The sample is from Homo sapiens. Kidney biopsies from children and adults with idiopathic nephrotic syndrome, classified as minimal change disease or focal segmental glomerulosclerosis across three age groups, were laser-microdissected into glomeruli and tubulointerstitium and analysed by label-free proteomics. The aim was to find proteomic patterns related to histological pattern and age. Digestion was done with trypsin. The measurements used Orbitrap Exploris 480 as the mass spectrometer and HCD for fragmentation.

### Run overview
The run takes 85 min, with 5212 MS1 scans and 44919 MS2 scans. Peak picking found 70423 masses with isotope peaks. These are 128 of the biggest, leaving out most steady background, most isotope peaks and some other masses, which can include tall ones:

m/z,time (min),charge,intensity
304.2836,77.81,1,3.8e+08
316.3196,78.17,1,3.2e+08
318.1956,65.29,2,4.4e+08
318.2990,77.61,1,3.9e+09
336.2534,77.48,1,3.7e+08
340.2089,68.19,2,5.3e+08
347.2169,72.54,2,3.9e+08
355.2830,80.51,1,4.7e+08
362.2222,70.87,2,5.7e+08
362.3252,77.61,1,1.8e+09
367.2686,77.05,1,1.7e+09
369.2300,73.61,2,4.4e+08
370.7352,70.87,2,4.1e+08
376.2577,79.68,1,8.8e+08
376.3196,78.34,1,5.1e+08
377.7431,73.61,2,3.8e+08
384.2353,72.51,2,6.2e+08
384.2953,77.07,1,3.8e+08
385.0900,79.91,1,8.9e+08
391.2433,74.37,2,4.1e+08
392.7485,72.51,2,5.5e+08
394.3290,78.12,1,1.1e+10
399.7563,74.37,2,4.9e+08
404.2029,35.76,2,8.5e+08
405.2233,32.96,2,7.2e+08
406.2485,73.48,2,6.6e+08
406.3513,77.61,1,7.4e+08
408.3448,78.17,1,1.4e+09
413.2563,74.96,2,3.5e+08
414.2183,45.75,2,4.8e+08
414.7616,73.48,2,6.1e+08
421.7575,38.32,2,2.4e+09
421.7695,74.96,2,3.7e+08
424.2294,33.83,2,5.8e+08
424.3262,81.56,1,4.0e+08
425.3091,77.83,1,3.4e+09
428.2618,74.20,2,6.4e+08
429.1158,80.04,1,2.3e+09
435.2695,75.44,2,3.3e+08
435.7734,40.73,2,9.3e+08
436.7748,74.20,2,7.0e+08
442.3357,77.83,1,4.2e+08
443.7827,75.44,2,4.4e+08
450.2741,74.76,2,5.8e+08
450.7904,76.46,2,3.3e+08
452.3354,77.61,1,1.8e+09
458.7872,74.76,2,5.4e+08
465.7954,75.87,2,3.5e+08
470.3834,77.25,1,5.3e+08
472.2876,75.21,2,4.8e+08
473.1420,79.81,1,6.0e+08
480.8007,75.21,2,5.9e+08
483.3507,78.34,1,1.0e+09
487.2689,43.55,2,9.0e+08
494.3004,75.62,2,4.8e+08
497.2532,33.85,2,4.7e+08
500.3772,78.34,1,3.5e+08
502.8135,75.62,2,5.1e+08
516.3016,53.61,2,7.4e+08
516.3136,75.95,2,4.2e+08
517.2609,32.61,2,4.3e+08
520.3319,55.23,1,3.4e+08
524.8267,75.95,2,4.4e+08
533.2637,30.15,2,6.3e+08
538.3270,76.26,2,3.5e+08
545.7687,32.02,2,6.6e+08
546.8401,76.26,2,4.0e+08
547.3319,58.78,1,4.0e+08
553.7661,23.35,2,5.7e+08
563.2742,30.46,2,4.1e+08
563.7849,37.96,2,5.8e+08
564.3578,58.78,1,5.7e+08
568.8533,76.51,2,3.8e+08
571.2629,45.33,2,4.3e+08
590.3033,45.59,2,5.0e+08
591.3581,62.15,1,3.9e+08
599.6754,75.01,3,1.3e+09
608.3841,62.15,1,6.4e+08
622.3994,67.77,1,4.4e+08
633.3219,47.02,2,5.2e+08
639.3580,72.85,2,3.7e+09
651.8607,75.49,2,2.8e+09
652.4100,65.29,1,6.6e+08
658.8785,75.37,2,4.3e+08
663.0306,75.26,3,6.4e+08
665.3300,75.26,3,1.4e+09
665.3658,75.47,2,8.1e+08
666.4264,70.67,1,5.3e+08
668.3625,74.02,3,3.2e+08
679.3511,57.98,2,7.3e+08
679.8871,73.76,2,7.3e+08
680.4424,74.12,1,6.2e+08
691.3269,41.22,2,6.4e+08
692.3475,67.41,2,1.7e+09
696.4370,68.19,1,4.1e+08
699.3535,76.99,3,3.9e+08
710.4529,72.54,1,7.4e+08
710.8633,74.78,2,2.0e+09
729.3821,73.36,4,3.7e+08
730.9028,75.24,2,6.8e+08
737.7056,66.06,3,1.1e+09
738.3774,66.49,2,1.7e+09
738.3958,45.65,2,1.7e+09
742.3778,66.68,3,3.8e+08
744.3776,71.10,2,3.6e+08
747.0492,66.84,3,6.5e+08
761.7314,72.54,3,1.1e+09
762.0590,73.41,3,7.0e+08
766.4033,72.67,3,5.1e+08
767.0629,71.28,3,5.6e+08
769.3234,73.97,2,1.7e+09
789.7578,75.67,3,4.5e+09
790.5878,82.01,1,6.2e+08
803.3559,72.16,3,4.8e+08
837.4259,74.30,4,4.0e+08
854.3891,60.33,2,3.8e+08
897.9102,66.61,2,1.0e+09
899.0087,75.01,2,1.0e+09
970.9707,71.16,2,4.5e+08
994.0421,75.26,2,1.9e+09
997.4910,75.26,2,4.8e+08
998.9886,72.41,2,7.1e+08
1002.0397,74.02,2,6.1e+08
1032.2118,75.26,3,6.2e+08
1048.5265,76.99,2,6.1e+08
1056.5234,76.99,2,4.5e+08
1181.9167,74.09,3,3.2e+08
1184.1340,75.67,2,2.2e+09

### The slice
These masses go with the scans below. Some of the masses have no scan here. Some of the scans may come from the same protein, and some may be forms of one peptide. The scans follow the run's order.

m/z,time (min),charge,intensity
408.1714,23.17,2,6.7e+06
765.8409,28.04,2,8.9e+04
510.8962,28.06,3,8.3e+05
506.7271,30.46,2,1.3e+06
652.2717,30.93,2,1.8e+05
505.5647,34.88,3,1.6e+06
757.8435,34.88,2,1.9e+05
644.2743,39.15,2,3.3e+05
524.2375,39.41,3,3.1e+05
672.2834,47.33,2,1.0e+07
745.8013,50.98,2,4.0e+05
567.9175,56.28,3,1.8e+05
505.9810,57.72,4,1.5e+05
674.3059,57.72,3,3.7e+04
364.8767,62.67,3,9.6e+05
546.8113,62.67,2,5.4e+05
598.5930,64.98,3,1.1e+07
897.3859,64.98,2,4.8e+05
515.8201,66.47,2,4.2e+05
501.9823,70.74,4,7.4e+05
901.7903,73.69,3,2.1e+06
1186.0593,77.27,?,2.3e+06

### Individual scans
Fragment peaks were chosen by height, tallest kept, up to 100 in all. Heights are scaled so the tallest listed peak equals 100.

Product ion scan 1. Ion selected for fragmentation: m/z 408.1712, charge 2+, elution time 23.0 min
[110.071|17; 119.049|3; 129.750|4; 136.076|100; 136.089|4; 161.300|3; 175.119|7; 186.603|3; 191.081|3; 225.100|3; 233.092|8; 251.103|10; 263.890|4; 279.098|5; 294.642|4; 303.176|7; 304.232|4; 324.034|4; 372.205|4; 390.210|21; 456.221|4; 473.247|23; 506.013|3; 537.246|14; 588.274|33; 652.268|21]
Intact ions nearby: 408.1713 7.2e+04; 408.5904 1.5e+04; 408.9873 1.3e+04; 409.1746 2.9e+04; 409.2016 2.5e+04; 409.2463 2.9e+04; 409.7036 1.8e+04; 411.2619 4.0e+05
Annotation: {"y1": 175.119, "y3": 303.176, "y4": 390.210, "y5": 537.246, "y6": 652.268, "b2": 279.098, "y4-H2O(2+)": 186.603, "y5-CH4SO": 473.247, "y6-CH4SO": 588.274, "a2": 251.103, "immonium Y": 136.076}
Top candidate: YDM[Oxidation]SGAR
Reliability: very high, 99%
From: Caspase-14 (CASP14, P31944), a common contaminant

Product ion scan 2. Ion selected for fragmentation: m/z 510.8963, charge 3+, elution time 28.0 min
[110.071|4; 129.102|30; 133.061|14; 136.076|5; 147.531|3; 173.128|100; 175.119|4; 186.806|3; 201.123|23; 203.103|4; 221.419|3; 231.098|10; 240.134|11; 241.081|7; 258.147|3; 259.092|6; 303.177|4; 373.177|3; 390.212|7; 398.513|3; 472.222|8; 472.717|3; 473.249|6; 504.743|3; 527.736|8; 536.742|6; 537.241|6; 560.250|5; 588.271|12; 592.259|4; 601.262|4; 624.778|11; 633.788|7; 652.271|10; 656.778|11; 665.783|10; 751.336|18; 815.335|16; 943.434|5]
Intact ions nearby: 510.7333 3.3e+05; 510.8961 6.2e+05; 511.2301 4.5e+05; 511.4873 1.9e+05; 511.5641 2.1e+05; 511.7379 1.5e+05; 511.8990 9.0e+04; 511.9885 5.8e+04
Against scan 1, the neutral mass is about 715.34 Da heavier. Shared peaks include scan 1's y1, y3, y4, y5 and y6.
Annotation: {"y1": 175.119, "y3": 303.177, "y4": 390.212, "y5": 537.241, "y6": 652.271, "y7": 815.335, "y8": 943.434, "y8(2+)": 472.222, "y9(2+)": 536.742, "y10(2+)": 601.262, "y11(2+)": 665.783, "b2": 201.123, "y4-NH3": 373.177, "y5-CH4SO": 473.249, "y6-CH4SO": 588.271, "y7-CH4SO": 751.336, "y9-CH4SO(2+)": 504.743, "y9-H2O(2+)": 527.736, "y10-H2O(2+)": 592.259, "y11-CH4SO(2+)": 633.788, "y11-H2O(2+)": 656.778, "a2": 173.128, "int(EE-CO)": 231.098, "int(EK-H2O)": 240.134, "int(EE-H2O)": 241.081, "int(EK)": 258.147, "int(EE)": 259.092, "immonium Y": 136.076}
Top candidate: SLEEEKYDM[Oxidation]SGAR
Reliability: very high, 99%
From: Caspase-14 (CASP14, P31944), a common contaminant

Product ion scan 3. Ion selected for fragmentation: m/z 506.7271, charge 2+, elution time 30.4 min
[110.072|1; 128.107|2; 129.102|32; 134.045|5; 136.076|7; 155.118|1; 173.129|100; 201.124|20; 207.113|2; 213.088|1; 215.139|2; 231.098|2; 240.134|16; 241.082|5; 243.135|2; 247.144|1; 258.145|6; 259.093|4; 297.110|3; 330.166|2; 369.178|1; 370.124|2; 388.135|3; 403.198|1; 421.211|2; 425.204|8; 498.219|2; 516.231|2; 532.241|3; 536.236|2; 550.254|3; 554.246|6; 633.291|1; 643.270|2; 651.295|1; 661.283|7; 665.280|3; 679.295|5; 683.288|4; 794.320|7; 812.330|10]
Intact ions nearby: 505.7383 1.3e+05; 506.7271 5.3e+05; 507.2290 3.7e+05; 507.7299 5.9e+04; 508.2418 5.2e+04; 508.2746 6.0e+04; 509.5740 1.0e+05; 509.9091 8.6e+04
Against scan 2, this peptide measures about 518.23 Da lighter. The peaks in common include scan 2's b2. Moved by the same mass: scan 2's y6 to 134.045 (y1 here), y7 to 297.110 (y2 here), y8 to 425.204 (y3 here).
Annotation: {"y1": 134.045, "y2": 297.110, "y3": 425.204, "y4": 554.246, "y5": 683.288, "y6": 812.330, "b2": 201.124, "b3": 330.166, "y4-H2O": 536.236, "y5-H2O": 665.280, "y6-H2O": 794.320, "a2": 173.129, "p-NH3(2+)": 498.219, "int(LE-CO)": 215.139, "int(EE-CO)": 231.098, "int(EK-H2O)": 240.134, "int(EE-H2O)": 241.082, "int(LE)": 243.135, "int(EK)": 258.145, "int(EE)": 259.093, "int(EEE-H2O)": 370.124, "int(EEE)": 388.135, "int(EKY-H2O)": 403.198, "int(EKY)": 421.211, "int(EEEK)": 516.231, "int(EEKY)": 550.254, "immonium Y": 136.076}
Top candidate: SLEEEKYD
Reliability: very high, 99%
From: Caspase-14 (CASP14, P31944), a common contaminant

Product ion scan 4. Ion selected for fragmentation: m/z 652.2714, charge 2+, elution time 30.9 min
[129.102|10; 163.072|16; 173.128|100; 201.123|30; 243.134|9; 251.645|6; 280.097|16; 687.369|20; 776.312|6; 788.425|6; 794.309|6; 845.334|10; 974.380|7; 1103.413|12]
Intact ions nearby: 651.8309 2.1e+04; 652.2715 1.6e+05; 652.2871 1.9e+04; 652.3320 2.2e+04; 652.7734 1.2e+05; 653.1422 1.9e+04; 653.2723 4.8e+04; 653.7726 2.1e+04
Compared with scan 3, the neutral mass is about 291.09 Da heavier. Recurring here: scan 3's b2. Shifted by that mass: scan 3's y4 to 845.334 (y7 here), y5 to 974.380 (y8 here), y6 to 1103.413 (y9 here).
Annotation: {"y2": 163.072, "y7": 845.334, "y8": 974.380, "y9": 1103.413, "b2": 201.123, "a2": 173.128, "int(LE)": 243.134}
Top candidate: SLEEEKYDM[Oxidation]SG
Reliability: high, 90%
From: Caspase-14 (CASP14, P31944), a common contaminant

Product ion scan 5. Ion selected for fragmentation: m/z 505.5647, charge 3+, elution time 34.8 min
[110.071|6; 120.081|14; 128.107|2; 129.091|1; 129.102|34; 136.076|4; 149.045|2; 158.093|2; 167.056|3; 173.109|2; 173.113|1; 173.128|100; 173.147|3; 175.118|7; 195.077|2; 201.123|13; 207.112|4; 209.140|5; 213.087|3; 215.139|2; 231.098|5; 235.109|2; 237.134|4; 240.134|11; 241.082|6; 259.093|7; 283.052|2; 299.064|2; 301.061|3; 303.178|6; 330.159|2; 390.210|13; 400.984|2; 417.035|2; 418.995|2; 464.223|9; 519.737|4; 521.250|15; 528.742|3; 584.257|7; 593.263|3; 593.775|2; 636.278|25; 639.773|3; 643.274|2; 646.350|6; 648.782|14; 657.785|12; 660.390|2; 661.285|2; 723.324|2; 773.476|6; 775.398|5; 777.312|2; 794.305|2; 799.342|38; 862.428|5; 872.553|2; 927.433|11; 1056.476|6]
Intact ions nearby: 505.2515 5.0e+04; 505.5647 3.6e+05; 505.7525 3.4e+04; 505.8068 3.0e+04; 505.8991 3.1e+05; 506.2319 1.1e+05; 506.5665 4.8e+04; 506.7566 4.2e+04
Compared with scan 2, the neutral mass is about 15.99 Da lighter. Recurring here: that scan's b2, y1, y3 and y4. Shifted by that mass, divided by the ion's charge: that scan's y5 to 521.250, y6 to 636.278, y7 to 799.342, y8 to 927.433, y8(2+) to 464.223.
Annotation: {"y1": 175.118, "y3": 303.178, "y4": 390.210, "y5": 521.250, "y6": 636.278, "y7": 799.342, "y8": 927.433, "y8(2+)": 464.223, "y9": 1056.476, "y9(2+)": 528.742, "y10(2+)": 593.263, "y11(2+)": 657.785, "b2": 201.123, "y1-NH3": 158.093, "y9-H2O(2+)": 519.737, "y10-H2O(2+)": 584.257, "y11-H2O(2+)": 648.782, "a2": 173.128, "int(EE-CO)": 231.098, "int(EE-H2O)": 241.082, "int(EE)": 259.093, "immonium Y": 136.076}
Top candidate: SLEEEKYDMSGAR
Reliability: very high, 99%
From: Caspase-14 (CASP14, P31944), a common contaminant

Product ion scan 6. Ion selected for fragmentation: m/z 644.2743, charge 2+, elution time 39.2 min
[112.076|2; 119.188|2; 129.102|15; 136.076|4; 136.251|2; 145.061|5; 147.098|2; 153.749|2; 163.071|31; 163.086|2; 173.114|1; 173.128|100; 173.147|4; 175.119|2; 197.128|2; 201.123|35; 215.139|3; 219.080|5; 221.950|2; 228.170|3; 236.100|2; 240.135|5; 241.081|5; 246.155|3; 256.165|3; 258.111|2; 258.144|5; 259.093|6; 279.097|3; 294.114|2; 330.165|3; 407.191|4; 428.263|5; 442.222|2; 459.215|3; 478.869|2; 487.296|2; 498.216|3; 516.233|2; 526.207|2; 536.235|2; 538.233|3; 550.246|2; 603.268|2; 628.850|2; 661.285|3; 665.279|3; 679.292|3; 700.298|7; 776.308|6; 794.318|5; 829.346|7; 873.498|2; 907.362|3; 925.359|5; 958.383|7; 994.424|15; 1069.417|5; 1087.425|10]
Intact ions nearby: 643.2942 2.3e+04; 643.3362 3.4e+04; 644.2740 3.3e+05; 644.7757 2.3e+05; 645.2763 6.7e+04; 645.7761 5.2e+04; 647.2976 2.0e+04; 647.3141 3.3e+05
Compared with scan 4, the neutral mass is about 15.99 Da lighter. Recurring here: scan 4's b2 and y2. Moved by the same mass: scan 4's y7 to 829.346, y8 to 958.383, y9 to 1087.425.
Annotation: {"y2": 163.071, "y3": 294.114, "y6": 700.298, "y7": 829.346, "y8": 958.383, "y9": 1087.425, "b2": 201.123, "b3": 330.165, "b4": 459.215, "b8": 994.424, "y2-H2O": 145.061, "y9-H2O": 1069.417, "a2": 173.128, "int(MS)": 219.080, "int(EK-H2O)": 240.135, "int(EE-H2O)": 241.081, "int(EK)": 258.144, "int(EE)": 259.093, "int(YD)": 279.097, "int(KYD)": 407.191, "int(EEEK)": 516.233, "int(EKYD)": 536.235, "int(KYDM)": 538.233, "immonium Y": 136.076}
Top candidate: SLEEEKYDMSG
Reliability: very high, 99%
From: Caspase-14 (CASP14, P31944), a common contaminant

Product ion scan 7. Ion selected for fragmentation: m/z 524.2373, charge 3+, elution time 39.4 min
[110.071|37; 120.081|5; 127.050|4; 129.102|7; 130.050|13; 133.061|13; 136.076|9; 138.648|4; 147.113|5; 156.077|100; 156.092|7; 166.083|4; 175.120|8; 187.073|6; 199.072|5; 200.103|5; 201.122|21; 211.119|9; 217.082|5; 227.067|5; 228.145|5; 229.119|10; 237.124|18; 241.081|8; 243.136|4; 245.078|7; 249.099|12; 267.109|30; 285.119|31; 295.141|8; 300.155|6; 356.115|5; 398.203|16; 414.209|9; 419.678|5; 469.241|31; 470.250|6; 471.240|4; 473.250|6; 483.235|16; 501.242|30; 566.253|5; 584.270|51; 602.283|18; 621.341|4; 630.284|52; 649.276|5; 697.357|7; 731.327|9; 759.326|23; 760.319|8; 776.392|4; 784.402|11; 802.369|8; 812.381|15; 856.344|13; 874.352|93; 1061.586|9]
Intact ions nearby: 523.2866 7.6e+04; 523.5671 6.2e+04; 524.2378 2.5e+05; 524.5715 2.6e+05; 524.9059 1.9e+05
Annotation: {"y1": 156.077, "y2": 285.119, "y3": 398.203, "y4": 469.241, "y5": 584.270, "y6": 697.357, "y7": 812.381, "b2": 228.145, "b4": 414.209, "b5": 501.242, "b6": 630.284, "b7": 759.326, "b8": 874.352, "y2-H2O": 267.109, "y5-H2O": 566.253, "b2-NH3": 211.119, "b5-H2O": 483.235, "b8-H2O": 856.344, "a5": 473.250, "a7": 731.327, "int(EG)": 187.073, "int(SE-H2O)": 199.072, "int(DL-CO)": 201.122, "int(SE)": 217.082, "int(ED-H2O)": 227.067, "int(DL)": 229.119, "int(LE)": 243.136, "int(ED)": 245.078, "int(LDA)": 300.155, "immonium H": 110.071}
Top candidate: AREGSEEDLDALEH
Reliability: very high, 99%
From: Caspase-14 (CASP14, P31944), a common contaminant

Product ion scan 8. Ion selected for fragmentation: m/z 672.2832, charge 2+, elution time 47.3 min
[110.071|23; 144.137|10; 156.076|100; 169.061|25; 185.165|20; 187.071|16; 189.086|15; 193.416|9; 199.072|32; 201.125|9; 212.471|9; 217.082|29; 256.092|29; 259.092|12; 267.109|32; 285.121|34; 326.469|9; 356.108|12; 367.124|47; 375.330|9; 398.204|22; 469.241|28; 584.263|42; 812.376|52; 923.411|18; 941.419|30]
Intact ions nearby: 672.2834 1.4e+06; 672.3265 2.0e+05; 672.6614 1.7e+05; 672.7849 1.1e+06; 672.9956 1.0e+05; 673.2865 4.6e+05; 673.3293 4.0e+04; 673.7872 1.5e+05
Compared with scan 7, the neutral mass is about 227.14 Da lighter. Shared peaks include scan 7's y1, y2, y3, y4, y5 and y7. Moved by the same mass: scan 7's b4 to 187.071 (b2 here).
Annotation: {"y1": 156.076, "y2": 285.121, "y3": 398.204, "y4": 469.241, "y5": 584.263, "y7": 812.376, "y8": 941.419, "b2": 187.071, "y2-H2O": 267.109, "y8-H2O": 923.411, "b2-H2O": 169.061, "b3-H2O": 256.092, "int(SE-CO)": 189.086, "int(SE-H2O)": 199.072, "int(SE)": 217.082, "int(EE)": 259.092, "immonium H": 110.071}
Top candidate: EGSEEDLDALEH
Reliability: very high, 99%
From: Caspase-14 (CASP14, P31944), a common contaminant

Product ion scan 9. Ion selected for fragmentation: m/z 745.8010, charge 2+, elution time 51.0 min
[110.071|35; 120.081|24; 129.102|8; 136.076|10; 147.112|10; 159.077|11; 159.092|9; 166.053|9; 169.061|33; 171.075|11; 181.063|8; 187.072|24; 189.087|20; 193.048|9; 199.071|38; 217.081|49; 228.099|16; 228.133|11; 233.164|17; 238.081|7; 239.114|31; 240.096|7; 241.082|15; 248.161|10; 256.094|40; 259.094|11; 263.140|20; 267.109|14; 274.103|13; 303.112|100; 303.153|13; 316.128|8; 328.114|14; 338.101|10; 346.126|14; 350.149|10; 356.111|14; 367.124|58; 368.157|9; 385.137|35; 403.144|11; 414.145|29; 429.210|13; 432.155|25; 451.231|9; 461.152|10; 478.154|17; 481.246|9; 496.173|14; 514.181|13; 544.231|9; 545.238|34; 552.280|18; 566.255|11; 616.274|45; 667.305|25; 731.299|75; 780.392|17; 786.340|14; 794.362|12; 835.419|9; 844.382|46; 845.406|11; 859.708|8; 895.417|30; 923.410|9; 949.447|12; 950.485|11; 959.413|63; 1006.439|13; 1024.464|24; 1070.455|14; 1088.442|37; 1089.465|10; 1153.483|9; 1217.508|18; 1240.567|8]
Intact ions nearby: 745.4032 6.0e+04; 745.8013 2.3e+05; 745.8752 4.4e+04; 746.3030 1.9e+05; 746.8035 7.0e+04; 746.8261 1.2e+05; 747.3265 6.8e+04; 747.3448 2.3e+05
Against scan 8, this peptide measures about 147.04 Da heavier. The peaks in common include scan 8's b2. Shifted by that mass: scan 8's y1 to 303.112 (y2 here), y2 to 432.155 (y3 here), y3 to 545.238 (y4 here), y4 to 616.274 (y5 here), y5 to 731.299 (y6 here).
Annotation: {"y1": 166.053, "y2": 303.112, "y3": 432.155, "y4": 545.238, "y5": 616.274, "y6": 731.299, "y7": 844.382, "y8": 959.413, "y9": 1088.442, "y10": 1217.508, "b2": 187.072, "b3": 274.103, "b4": 403.144, "y2-CH4SO": 239.114, "y3-CH4SO": 368.157, "y3-H2O": 414.145, "y5-CH4SO": 552.280, "y6-CH4SO": 667.305, "y7-CH4SO": 780.392, "y8-CH4SO": 895.417, "y9-H2O": 1070.455, "b2-H2O": 169.061, "b3-H2O": 256.094, "b4-H2O": 385.137, "b5-H2O": 514.181, "a2": 159.077, "int(SE-CO)": 189.087, "int(SE-H2O)": 199.071, "int(SE)": 217.081, "int(EE-H2O)": 241.082, "int(EE)": 259.094, "int(EH)": 267.109, "int(SEE-H2O)": 328.114, "int(SEE)": 346.126, "int(ALEH)": 451.231, "int(SEED)": 461.152, "immonium H": 110.071}
Top candidate: EGSEEDLDALEHM[Oxidation]
Reliability: very high, 99%
From: Caspase-14 (CASP14, P31944), a common contaminant

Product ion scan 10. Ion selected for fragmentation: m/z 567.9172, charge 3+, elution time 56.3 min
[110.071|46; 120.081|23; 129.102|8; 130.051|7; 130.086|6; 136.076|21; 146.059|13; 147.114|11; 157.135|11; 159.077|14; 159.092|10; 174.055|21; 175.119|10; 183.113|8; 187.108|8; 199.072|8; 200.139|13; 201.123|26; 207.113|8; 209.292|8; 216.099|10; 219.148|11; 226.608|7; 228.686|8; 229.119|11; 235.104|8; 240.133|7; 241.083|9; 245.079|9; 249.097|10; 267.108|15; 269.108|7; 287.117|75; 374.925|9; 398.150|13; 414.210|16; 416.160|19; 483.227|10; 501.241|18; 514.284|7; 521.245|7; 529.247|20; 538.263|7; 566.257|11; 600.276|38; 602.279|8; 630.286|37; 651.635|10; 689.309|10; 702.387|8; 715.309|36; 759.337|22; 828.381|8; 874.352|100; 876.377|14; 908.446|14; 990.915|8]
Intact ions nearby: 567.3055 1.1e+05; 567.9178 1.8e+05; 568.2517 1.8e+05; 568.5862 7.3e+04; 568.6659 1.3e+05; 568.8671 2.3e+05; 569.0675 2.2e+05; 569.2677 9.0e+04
Against scan 7, this peptide measures about 131.04 Da heavier. The peaks in common include that scan's b4, b5, b6 and b8. Shifted by that mass: scan 7's y1 to 287.117 (y2 here), y2 to 416.160 (y3 here), y3 to 529.247 (y4 here), y4 to 600.276 (y5 here), y5 to 715.309 (y6 here).
Annotation: {"y2": 287.117, "y3": 416.160, "y4": 529.247, "y5": 600.276, "y6": 715.309, "b4": 414.210, "b5": 501.241, "b6": 630.286, "b8": 874.352, "y2-H2O": 269.108, "y3-H2O": 398.150, "b5-H2O": 483.227, "int(DL-CO)": 201.123, "int(DL)": 229.119, "int(ED)": 245.079, "int(EH-H2O)": 249.097, "int(EH)": 267.108, "immonium H": 110.071}
Top candidate: AREGSEEDLDALEHM
Reliability: very high, 99%
From: Caspase-14 (CASP14, P31944), a common contaminant

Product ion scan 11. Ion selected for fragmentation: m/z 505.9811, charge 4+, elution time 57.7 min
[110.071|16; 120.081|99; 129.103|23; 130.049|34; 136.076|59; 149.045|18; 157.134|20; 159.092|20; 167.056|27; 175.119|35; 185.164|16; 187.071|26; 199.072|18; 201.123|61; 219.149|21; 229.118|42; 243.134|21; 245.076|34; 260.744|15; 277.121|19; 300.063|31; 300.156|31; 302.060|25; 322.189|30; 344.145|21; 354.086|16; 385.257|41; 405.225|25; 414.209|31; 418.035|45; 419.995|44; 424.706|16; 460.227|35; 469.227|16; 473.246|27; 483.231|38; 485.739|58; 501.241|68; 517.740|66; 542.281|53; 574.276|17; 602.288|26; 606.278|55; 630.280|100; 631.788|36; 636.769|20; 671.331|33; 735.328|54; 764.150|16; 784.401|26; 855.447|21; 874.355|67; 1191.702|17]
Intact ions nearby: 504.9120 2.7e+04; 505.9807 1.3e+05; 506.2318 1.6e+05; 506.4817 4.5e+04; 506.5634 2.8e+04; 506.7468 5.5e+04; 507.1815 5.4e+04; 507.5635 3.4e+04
Relative to scan 10, this peptide measures about 319.17 Da heavier. Shared peaks include that scan's b4, b5, b6 and b8. Moved by the same mass: that scan's y2 to 606.278 (y4 here), y3 to 735.328 (y5 here).
Annotation: {"y1": 175.119, "y2": 322.189, "y3": 469.227, "y4": 606.278, "y5": 735.328, "y6(2+)": 424.706, "y7(2+)": 460.227, "y8(2+)": 517.740, "y9(2+)": 574.276, "y10(2+)": 631.788, "b4": 414.209, "b5": 501.241, "b6": 630.280, "b8": 874.355, "y3-CH4SO": 405.225, "y4-CH4SO": 542.281, "y7-CH4SO": 855.447, "y8-CH4SO(2+)": 485.739, "b5-H2O": 483.231, "a5": 473.246, "a6": 602.288, "int(EG)": 187.071, "int(DL-CO)": 201.123, "int(DL)": 229.118, "int(LE)": 243.134, "int(ED)": 245.076, "int(LDA)": 300.156, "int(DLD)": 344.145, "immonium H": 110.071, "immonium F": 120.081}
Top candidate: AREGSEEDLDALEHM[Oxidation]FR
Reliability: very high, 99%
From: Caspase-14 (CASP14, P31944), a common contaminant

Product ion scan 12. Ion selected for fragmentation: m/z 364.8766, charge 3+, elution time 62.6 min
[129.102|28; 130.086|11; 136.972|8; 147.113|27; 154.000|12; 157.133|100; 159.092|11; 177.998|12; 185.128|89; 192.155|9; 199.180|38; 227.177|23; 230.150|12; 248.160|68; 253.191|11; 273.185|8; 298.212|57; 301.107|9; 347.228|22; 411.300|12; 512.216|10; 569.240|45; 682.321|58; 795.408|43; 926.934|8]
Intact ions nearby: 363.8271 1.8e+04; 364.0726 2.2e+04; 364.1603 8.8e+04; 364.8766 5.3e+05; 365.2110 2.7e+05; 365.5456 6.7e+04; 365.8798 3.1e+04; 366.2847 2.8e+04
Annotation: {"y1": 147.113, "y2": 248.160, "y3": 347.228, "y4": 569.240, "y5": 682.321, "y6": 795.408, "b2": 185.128, "b3": 298.212, "b4": 411.300, "y1-H2O": 129.102, "y1-NH3": 130.086, "y2-H2O": 230.150, "a2": 157.133, "int(LI-CO)": 199.180, "int(LI)": 227.177}
Top candidate: LALILC[Cysteinyl]VTK
Reliability: high, 90%
From: Caspase-14 (CASP14, P31944), a common contaminant

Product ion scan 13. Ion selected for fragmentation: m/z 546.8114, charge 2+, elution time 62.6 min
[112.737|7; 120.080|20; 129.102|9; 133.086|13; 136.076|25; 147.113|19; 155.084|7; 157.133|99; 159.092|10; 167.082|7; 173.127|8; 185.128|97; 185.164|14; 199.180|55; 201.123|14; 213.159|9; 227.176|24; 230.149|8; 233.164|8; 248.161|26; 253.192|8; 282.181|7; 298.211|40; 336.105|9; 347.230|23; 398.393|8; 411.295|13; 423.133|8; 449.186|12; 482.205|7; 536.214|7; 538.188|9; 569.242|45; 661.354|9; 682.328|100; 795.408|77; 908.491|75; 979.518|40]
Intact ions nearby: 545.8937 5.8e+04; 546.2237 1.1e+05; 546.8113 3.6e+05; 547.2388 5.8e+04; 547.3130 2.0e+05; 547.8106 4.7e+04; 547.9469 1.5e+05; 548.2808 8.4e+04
Same neutral mass as scan 12, at another charge and at about the same time. Recurring here: that scan's b3, b4, y1, y2, y3, y4, y5 and y6.
Annotation: {"y1": 147.113, "y2": 248.161, "y3": 347.230, "y4": 569.242, "y5": 682.328, "y6": 795.408, "y7": 908.491, "y8": 979.518, "b2": 185.128, "b3": 298.211, "b4": 411.295, "y1-H2O": 129.102, "y2-H2O": 230.149, "a2": 157.133, "int(VT-CO)": 173.127, "int(LI-CO)": 199.180, "int(VT)": 201.123, "int(LI)": 227.176, "int(LC[Cysteinyl])": 336.105, "int(ILC[Cysteinyl])": 449.186}
Top candidate: LALILC[Cysteinyl]VTK
Reliability: high, 90%
From: Caspase-14 (CASP14, P31944), a common contaminant

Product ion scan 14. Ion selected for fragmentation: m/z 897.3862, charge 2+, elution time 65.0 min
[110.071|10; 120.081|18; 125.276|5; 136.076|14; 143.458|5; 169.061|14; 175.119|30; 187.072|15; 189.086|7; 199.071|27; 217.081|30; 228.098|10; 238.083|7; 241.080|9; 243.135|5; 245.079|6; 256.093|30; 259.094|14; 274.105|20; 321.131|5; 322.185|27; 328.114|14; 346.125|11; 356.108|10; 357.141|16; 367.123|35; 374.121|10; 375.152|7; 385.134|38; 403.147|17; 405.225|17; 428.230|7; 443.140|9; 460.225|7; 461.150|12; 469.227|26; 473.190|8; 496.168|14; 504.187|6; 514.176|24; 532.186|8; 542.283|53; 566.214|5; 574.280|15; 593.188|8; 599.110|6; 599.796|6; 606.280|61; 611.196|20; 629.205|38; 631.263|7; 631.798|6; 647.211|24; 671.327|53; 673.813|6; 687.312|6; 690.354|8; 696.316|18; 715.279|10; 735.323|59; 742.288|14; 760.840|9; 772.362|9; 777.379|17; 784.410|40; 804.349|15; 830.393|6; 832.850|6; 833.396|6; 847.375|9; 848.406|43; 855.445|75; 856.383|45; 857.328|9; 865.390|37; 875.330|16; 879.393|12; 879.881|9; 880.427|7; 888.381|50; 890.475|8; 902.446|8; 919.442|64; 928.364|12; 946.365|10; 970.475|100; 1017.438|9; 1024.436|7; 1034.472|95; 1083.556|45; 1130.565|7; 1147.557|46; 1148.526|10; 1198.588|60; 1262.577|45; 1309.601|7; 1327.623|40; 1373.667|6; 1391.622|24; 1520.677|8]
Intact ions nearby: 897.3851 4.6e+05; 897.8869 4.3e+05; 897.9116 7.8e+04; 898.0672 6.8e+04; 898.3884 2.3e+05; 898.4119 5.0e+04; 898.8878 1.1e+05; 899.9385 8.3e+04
Against scan 11, this peptide measures about 227.14 Da lighter. Shared peaks include that scan's y1, y2, y3, y4, y5, y7(2+), y9(2+) and y10(2+). Moved by the same mass: that scan's b4 to 187.072 (b2 here), b5 to 274.105 (b3 here), b6 to 403.147 (b4 here), b8 to 647.211 (b6 here).
Annotation: {"y1": 175.119, "y2": 322.185, "y3": 469.227, "y4": 606.280, "y5": 735.323, "y6": 848.406, "y7": 919.442, "y7(2+)": 460.225, "y8": 1034.472, "y9": 1147.557, "y9(2+)": 574.280, "y10": 1262.577, "y10(2+)": 631.798, "y11": 1391.622, "y11(2+)": 696.316, "y12": 1520.677, "y12(2+)": 760.840, "y13(2+)": 804.349, "y14(2+)": 832.850, "b2": 187.072, "b3": 274.105, "b4": 403.147, "b5": 532.186, "b6": 647.211, "b8": 875.330, "b9": 946.365, "y3-CH4SO": 405.225, "y4-CH4SO": 542.283, "y5-CH4SO": 671.327, "y6-CH4SO": 784.410, "y6-H2O": 830.393, "y7-CH4SO": 855.445, "y7-CH4SO(2+)": 428.230, "y8-CH4SO": 970.475, "y8-NH3": 1017.438, "y9-CH4SO": 1083.556, "y10-CH4SO": 1198.588, "y10-CH4SO(2+)": 599.796, "y11-CH4SO": 1327.623, "y11-H2O(2+)": 687.312, "b2-H2O": 169.061, "b3-H2O": 256.093, "b4-H2O": 385.134, "b5-H2O": 514.176, "b6-H2O": 629.205, "b7-H2O": 742.288, "b8-H2O": 857.328, "b9-H2O": 928.364, "a4": 375.152, "p-CH4SO(2+)": 865.390, "p-H2O(2+)": 888.381, "int(SE-CO)": 189.086, "int(SE-H2O)": 199.071, "int(SE)": 217.081, "int(EE-H2O)": 241.080, "int(LE)": 243.135, "int(ED)": 245.079, "int(EE)": 259.094, "int(SEE-H2O)": 328.114, "int(SEE)": 346.125, "int(EED-H2O)": 356.108, "int(EED)": 374.121, "int(SEED)": 461.150, "int(EDLD)": 473.190, "immonium H": 110.071, "immonium F": 120.081}
Top candidate: EGSEEDLDALEHM[Oxidation]FR
Reliability: very high, 99%
From: Caspase-14 (CASP14, P31944), a common contaminant

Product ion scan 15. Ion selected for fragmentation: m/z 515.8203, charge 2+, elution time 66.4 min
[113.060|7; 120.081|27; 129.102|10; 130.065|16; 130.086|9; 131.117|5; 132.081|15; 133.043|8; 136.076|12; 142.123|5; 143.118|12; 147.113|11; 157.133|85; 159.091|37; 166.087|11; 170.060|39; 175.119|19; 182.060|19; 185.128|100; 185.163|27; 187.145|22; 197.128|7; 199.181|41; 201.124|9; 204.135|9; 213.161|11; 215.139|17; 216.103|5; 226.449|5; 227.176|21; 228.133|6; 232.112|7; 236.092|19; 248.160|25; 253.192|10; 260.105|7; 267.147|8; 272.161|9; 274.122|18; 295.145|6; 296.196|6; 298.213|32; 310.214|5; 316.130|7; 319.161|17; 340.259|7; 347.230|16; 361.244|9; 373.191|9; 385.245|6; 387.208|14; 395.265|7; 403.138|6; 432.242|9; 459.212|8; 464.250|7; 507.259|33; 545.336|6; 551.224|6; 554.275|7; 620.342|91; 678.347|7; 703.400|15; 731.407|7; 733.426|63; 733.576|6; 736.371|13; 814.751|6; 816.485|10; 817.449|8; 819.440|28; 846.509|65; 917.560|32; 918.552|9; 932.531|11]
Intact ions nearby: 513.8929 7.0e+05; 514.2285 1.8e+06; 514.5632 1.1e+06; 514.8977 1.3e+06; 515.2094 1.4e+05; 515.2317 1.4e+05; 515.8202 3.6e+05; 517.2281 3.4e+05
Compared with scan 12, this peptide measures about 61.98 Da lighter. The peaks in common include that scan's b2, b3, y1, y2 and y3. Shifted by that mass: scan 12's y4 to 507.259, y5 to 620.342, y6 to 733.426.
Annotation: {"y1": 147.113, "y2": 248.160, "y3": 347.230, "y4": 507.259, "y5": 620.342, "y6": 733.426, "y7": 846.509, "y8": 917.560, "b2": 185.128, "b3": 298.213, "y1-H2O": 129.102, "y1-NH3": 130.086, "a2": 157.133, "int(LI-CO)": 199.181, "int(VT)": 201.124, "int(LI)": 227.176, "int(C[Carbamidomethyl]V-CO)": 232.112, "int(C[Carbamidomethyl]V)": 260.105, "int(LC[Carbamidomethyl])": 274.122, "int(LIL)": 340.259, "int(LC[Carbamidomethyl]V)": 373.191, "int(ILC[Carbamidomethyl])": 387.208, "immonium C(cam)": 133.043}
Top candidate: LALILC[Carbamidomethyl]VTK
Reliability: very high, 99%
From: Caspase-14 (CASP14, P31944), a common contaminant

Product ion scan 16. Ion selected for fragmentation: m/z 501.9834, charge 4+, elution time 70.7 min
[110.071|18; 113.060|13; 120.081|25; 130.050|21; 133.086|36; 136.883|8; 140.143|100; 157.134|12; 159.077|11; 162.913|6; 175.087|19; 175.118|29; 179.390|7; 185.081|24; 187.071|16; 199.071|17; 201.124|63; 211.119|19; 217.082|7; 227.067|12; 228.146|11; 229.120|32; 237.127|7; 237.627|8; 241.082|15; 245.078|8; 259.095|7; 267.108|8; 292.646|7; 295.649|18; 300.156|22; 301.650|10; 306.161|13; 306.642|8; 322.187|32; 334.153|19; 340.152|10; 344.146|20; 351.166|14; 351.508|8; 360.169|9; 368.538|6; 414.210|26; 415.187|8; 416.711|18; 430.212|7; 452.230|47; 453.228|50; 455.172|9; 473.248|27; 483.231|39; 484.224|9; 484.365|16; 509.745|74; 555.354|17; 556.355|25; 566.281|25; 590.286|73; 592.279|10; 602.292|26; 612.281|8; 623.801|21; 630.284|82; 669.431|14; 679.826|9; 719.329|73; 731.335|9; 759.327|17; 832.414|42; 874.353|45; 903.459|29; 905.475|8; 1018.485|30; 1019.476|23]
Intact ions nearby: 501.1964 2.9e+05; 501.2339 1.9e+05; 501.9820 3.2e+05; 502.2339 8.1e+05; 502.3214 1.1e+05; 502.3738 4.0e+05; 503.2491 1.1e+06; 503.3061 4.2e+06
Relative to scan 11, the neutral mass is about 15.99 Da lighter. Recurring here: scan 11's b4, b6, b8, y1 and y2. Shifted by that mass, divided by the ion's charge: scan 11's y3 to 453.228, y4 to 590.286, y5 to 719.329, y6(2+) to 416.711, y7(2+) to 452.230.
Annotation: {"y1": 175.118, "y2": 322.187, "y3": 453.228, "y4": 590.286, "y4(2+)": 295.649, "y5": 719.329, "y5(2+)": 360.169, "y6": 832.414, "y6(2+)": 416.711, "y7": 903.459, "y7(2+)": 452.230, "y8": 1018.485, "y8(2+)": 509.745, "y9(2+)": 566.281, "y10(2+)": 623.801, "y16(4+)": 484.224, "b2": 228.146, "b4": 414.210, "b6": 630.284, "b7": 759.327, "b8": 874.353, "y5-H2O(2+)": 351.166, "b2-NH3": 211.119, "b5-H2O": 483.231, "b6-H2O": 612.281, "b6-H2O(2+)": 306.642, "a6": 602.292, "a7": 731.335, "int(EG-CO)": 159.077, "int(EG)": 187.071, "int(SE-H2O)": 199.071, "int(DL-CO)": 201.124, "int(SE)": 217.082, "int(ED-H2O)": 227.067, "int(DL)": 229.120, "int(ED)": 245.078, "int(EH)": 267.108, "int(LDA)": 300.156, "int(DLD)": 344.146, "immonium H": 110.071, "immonium F": 120.081}
Top candidate: AREGSEEDLDALEHMFR
Reliability: very high, 99%
From: Caspase-14 (CASP14, P31944), a common contaminant

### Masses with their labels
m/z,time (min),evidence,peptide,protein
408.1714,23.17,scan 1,YDM[Oxidation]SGAR,"CASP14, a contaminant"
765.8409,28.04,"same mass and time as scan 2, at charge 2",SLEEEKYDM[Oxidation]SGAR,"CASP14, a contaminant"
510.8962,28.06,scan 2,SLEEEKYDM[Oxidation]SGAR,"CASP14, a contaminant"
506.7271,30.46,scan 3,SLEEEKYD,"CASP14, a contaminant"
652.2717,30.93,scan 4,SLEEEKYDM[Oxidation]SG,"CASP14, a contaminant"
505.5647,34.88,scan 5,SLEEEKYDMSGAR,"CASP14, a contaminant"
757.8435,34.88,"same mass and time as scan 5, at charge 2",SLEEEKYDMSGAR,"CASP14, a contaminant"
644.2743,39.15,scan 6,SLEEEKYDMSG,"CASP14, a contaminant"
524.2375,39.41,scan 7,AREGSEEDLDALEH,"CASP14, a contaminant"
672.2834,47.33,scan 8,EGSEEDLDALEH,"CASP14, a contaminant"
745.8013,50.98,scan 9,EGSEEDLDALEHM[Oxidation],"CASP14, a contaminant"
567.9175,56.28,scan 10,AREGSEEDLDALEHM,"CASP14, a contaminant"
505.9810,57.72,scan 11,AREGSEEDLDALEHM[Oxidation]FR,"CASP14, a contaminant"
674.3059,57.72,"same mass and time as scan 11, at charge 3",AREGSEEDLDALEHM[Oxidation]FR,"CASP14, a contaminant"
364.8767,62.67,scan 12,LALILC[Cysteinyl]VTK,"CASP14, a contaminant"
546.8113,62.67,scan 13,LALILC[Cysteinyl]VTK,"CASP14, a contaminant"
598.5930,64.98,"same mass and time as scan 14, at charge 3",EGSEEDLDALEHM[Oxidation]FR,"CASP14, a contaminant"
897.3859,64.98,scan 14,EGSEEDLDALEHM[Oxidation]FR,"CASP14, a contaminant"
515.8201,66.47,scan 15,LALILC[Carbamidomethyl]VTK,"CASP14, a contaminant"
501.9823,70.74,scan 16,AREGSEEDLDALEHMFR,"CASP14, a contaminant"
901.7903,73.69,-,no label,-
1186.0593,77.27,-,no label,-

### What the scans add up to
- Scans 1, 2, 3, 4, 5, 6, 7, 8, 9, 10, 11, 12, 13, 14, 15 and 16: 11 peptides of Caspase-14 (CASP14, P31944), a common contaminant. These scans cover residues 6-44 of its 242 residues.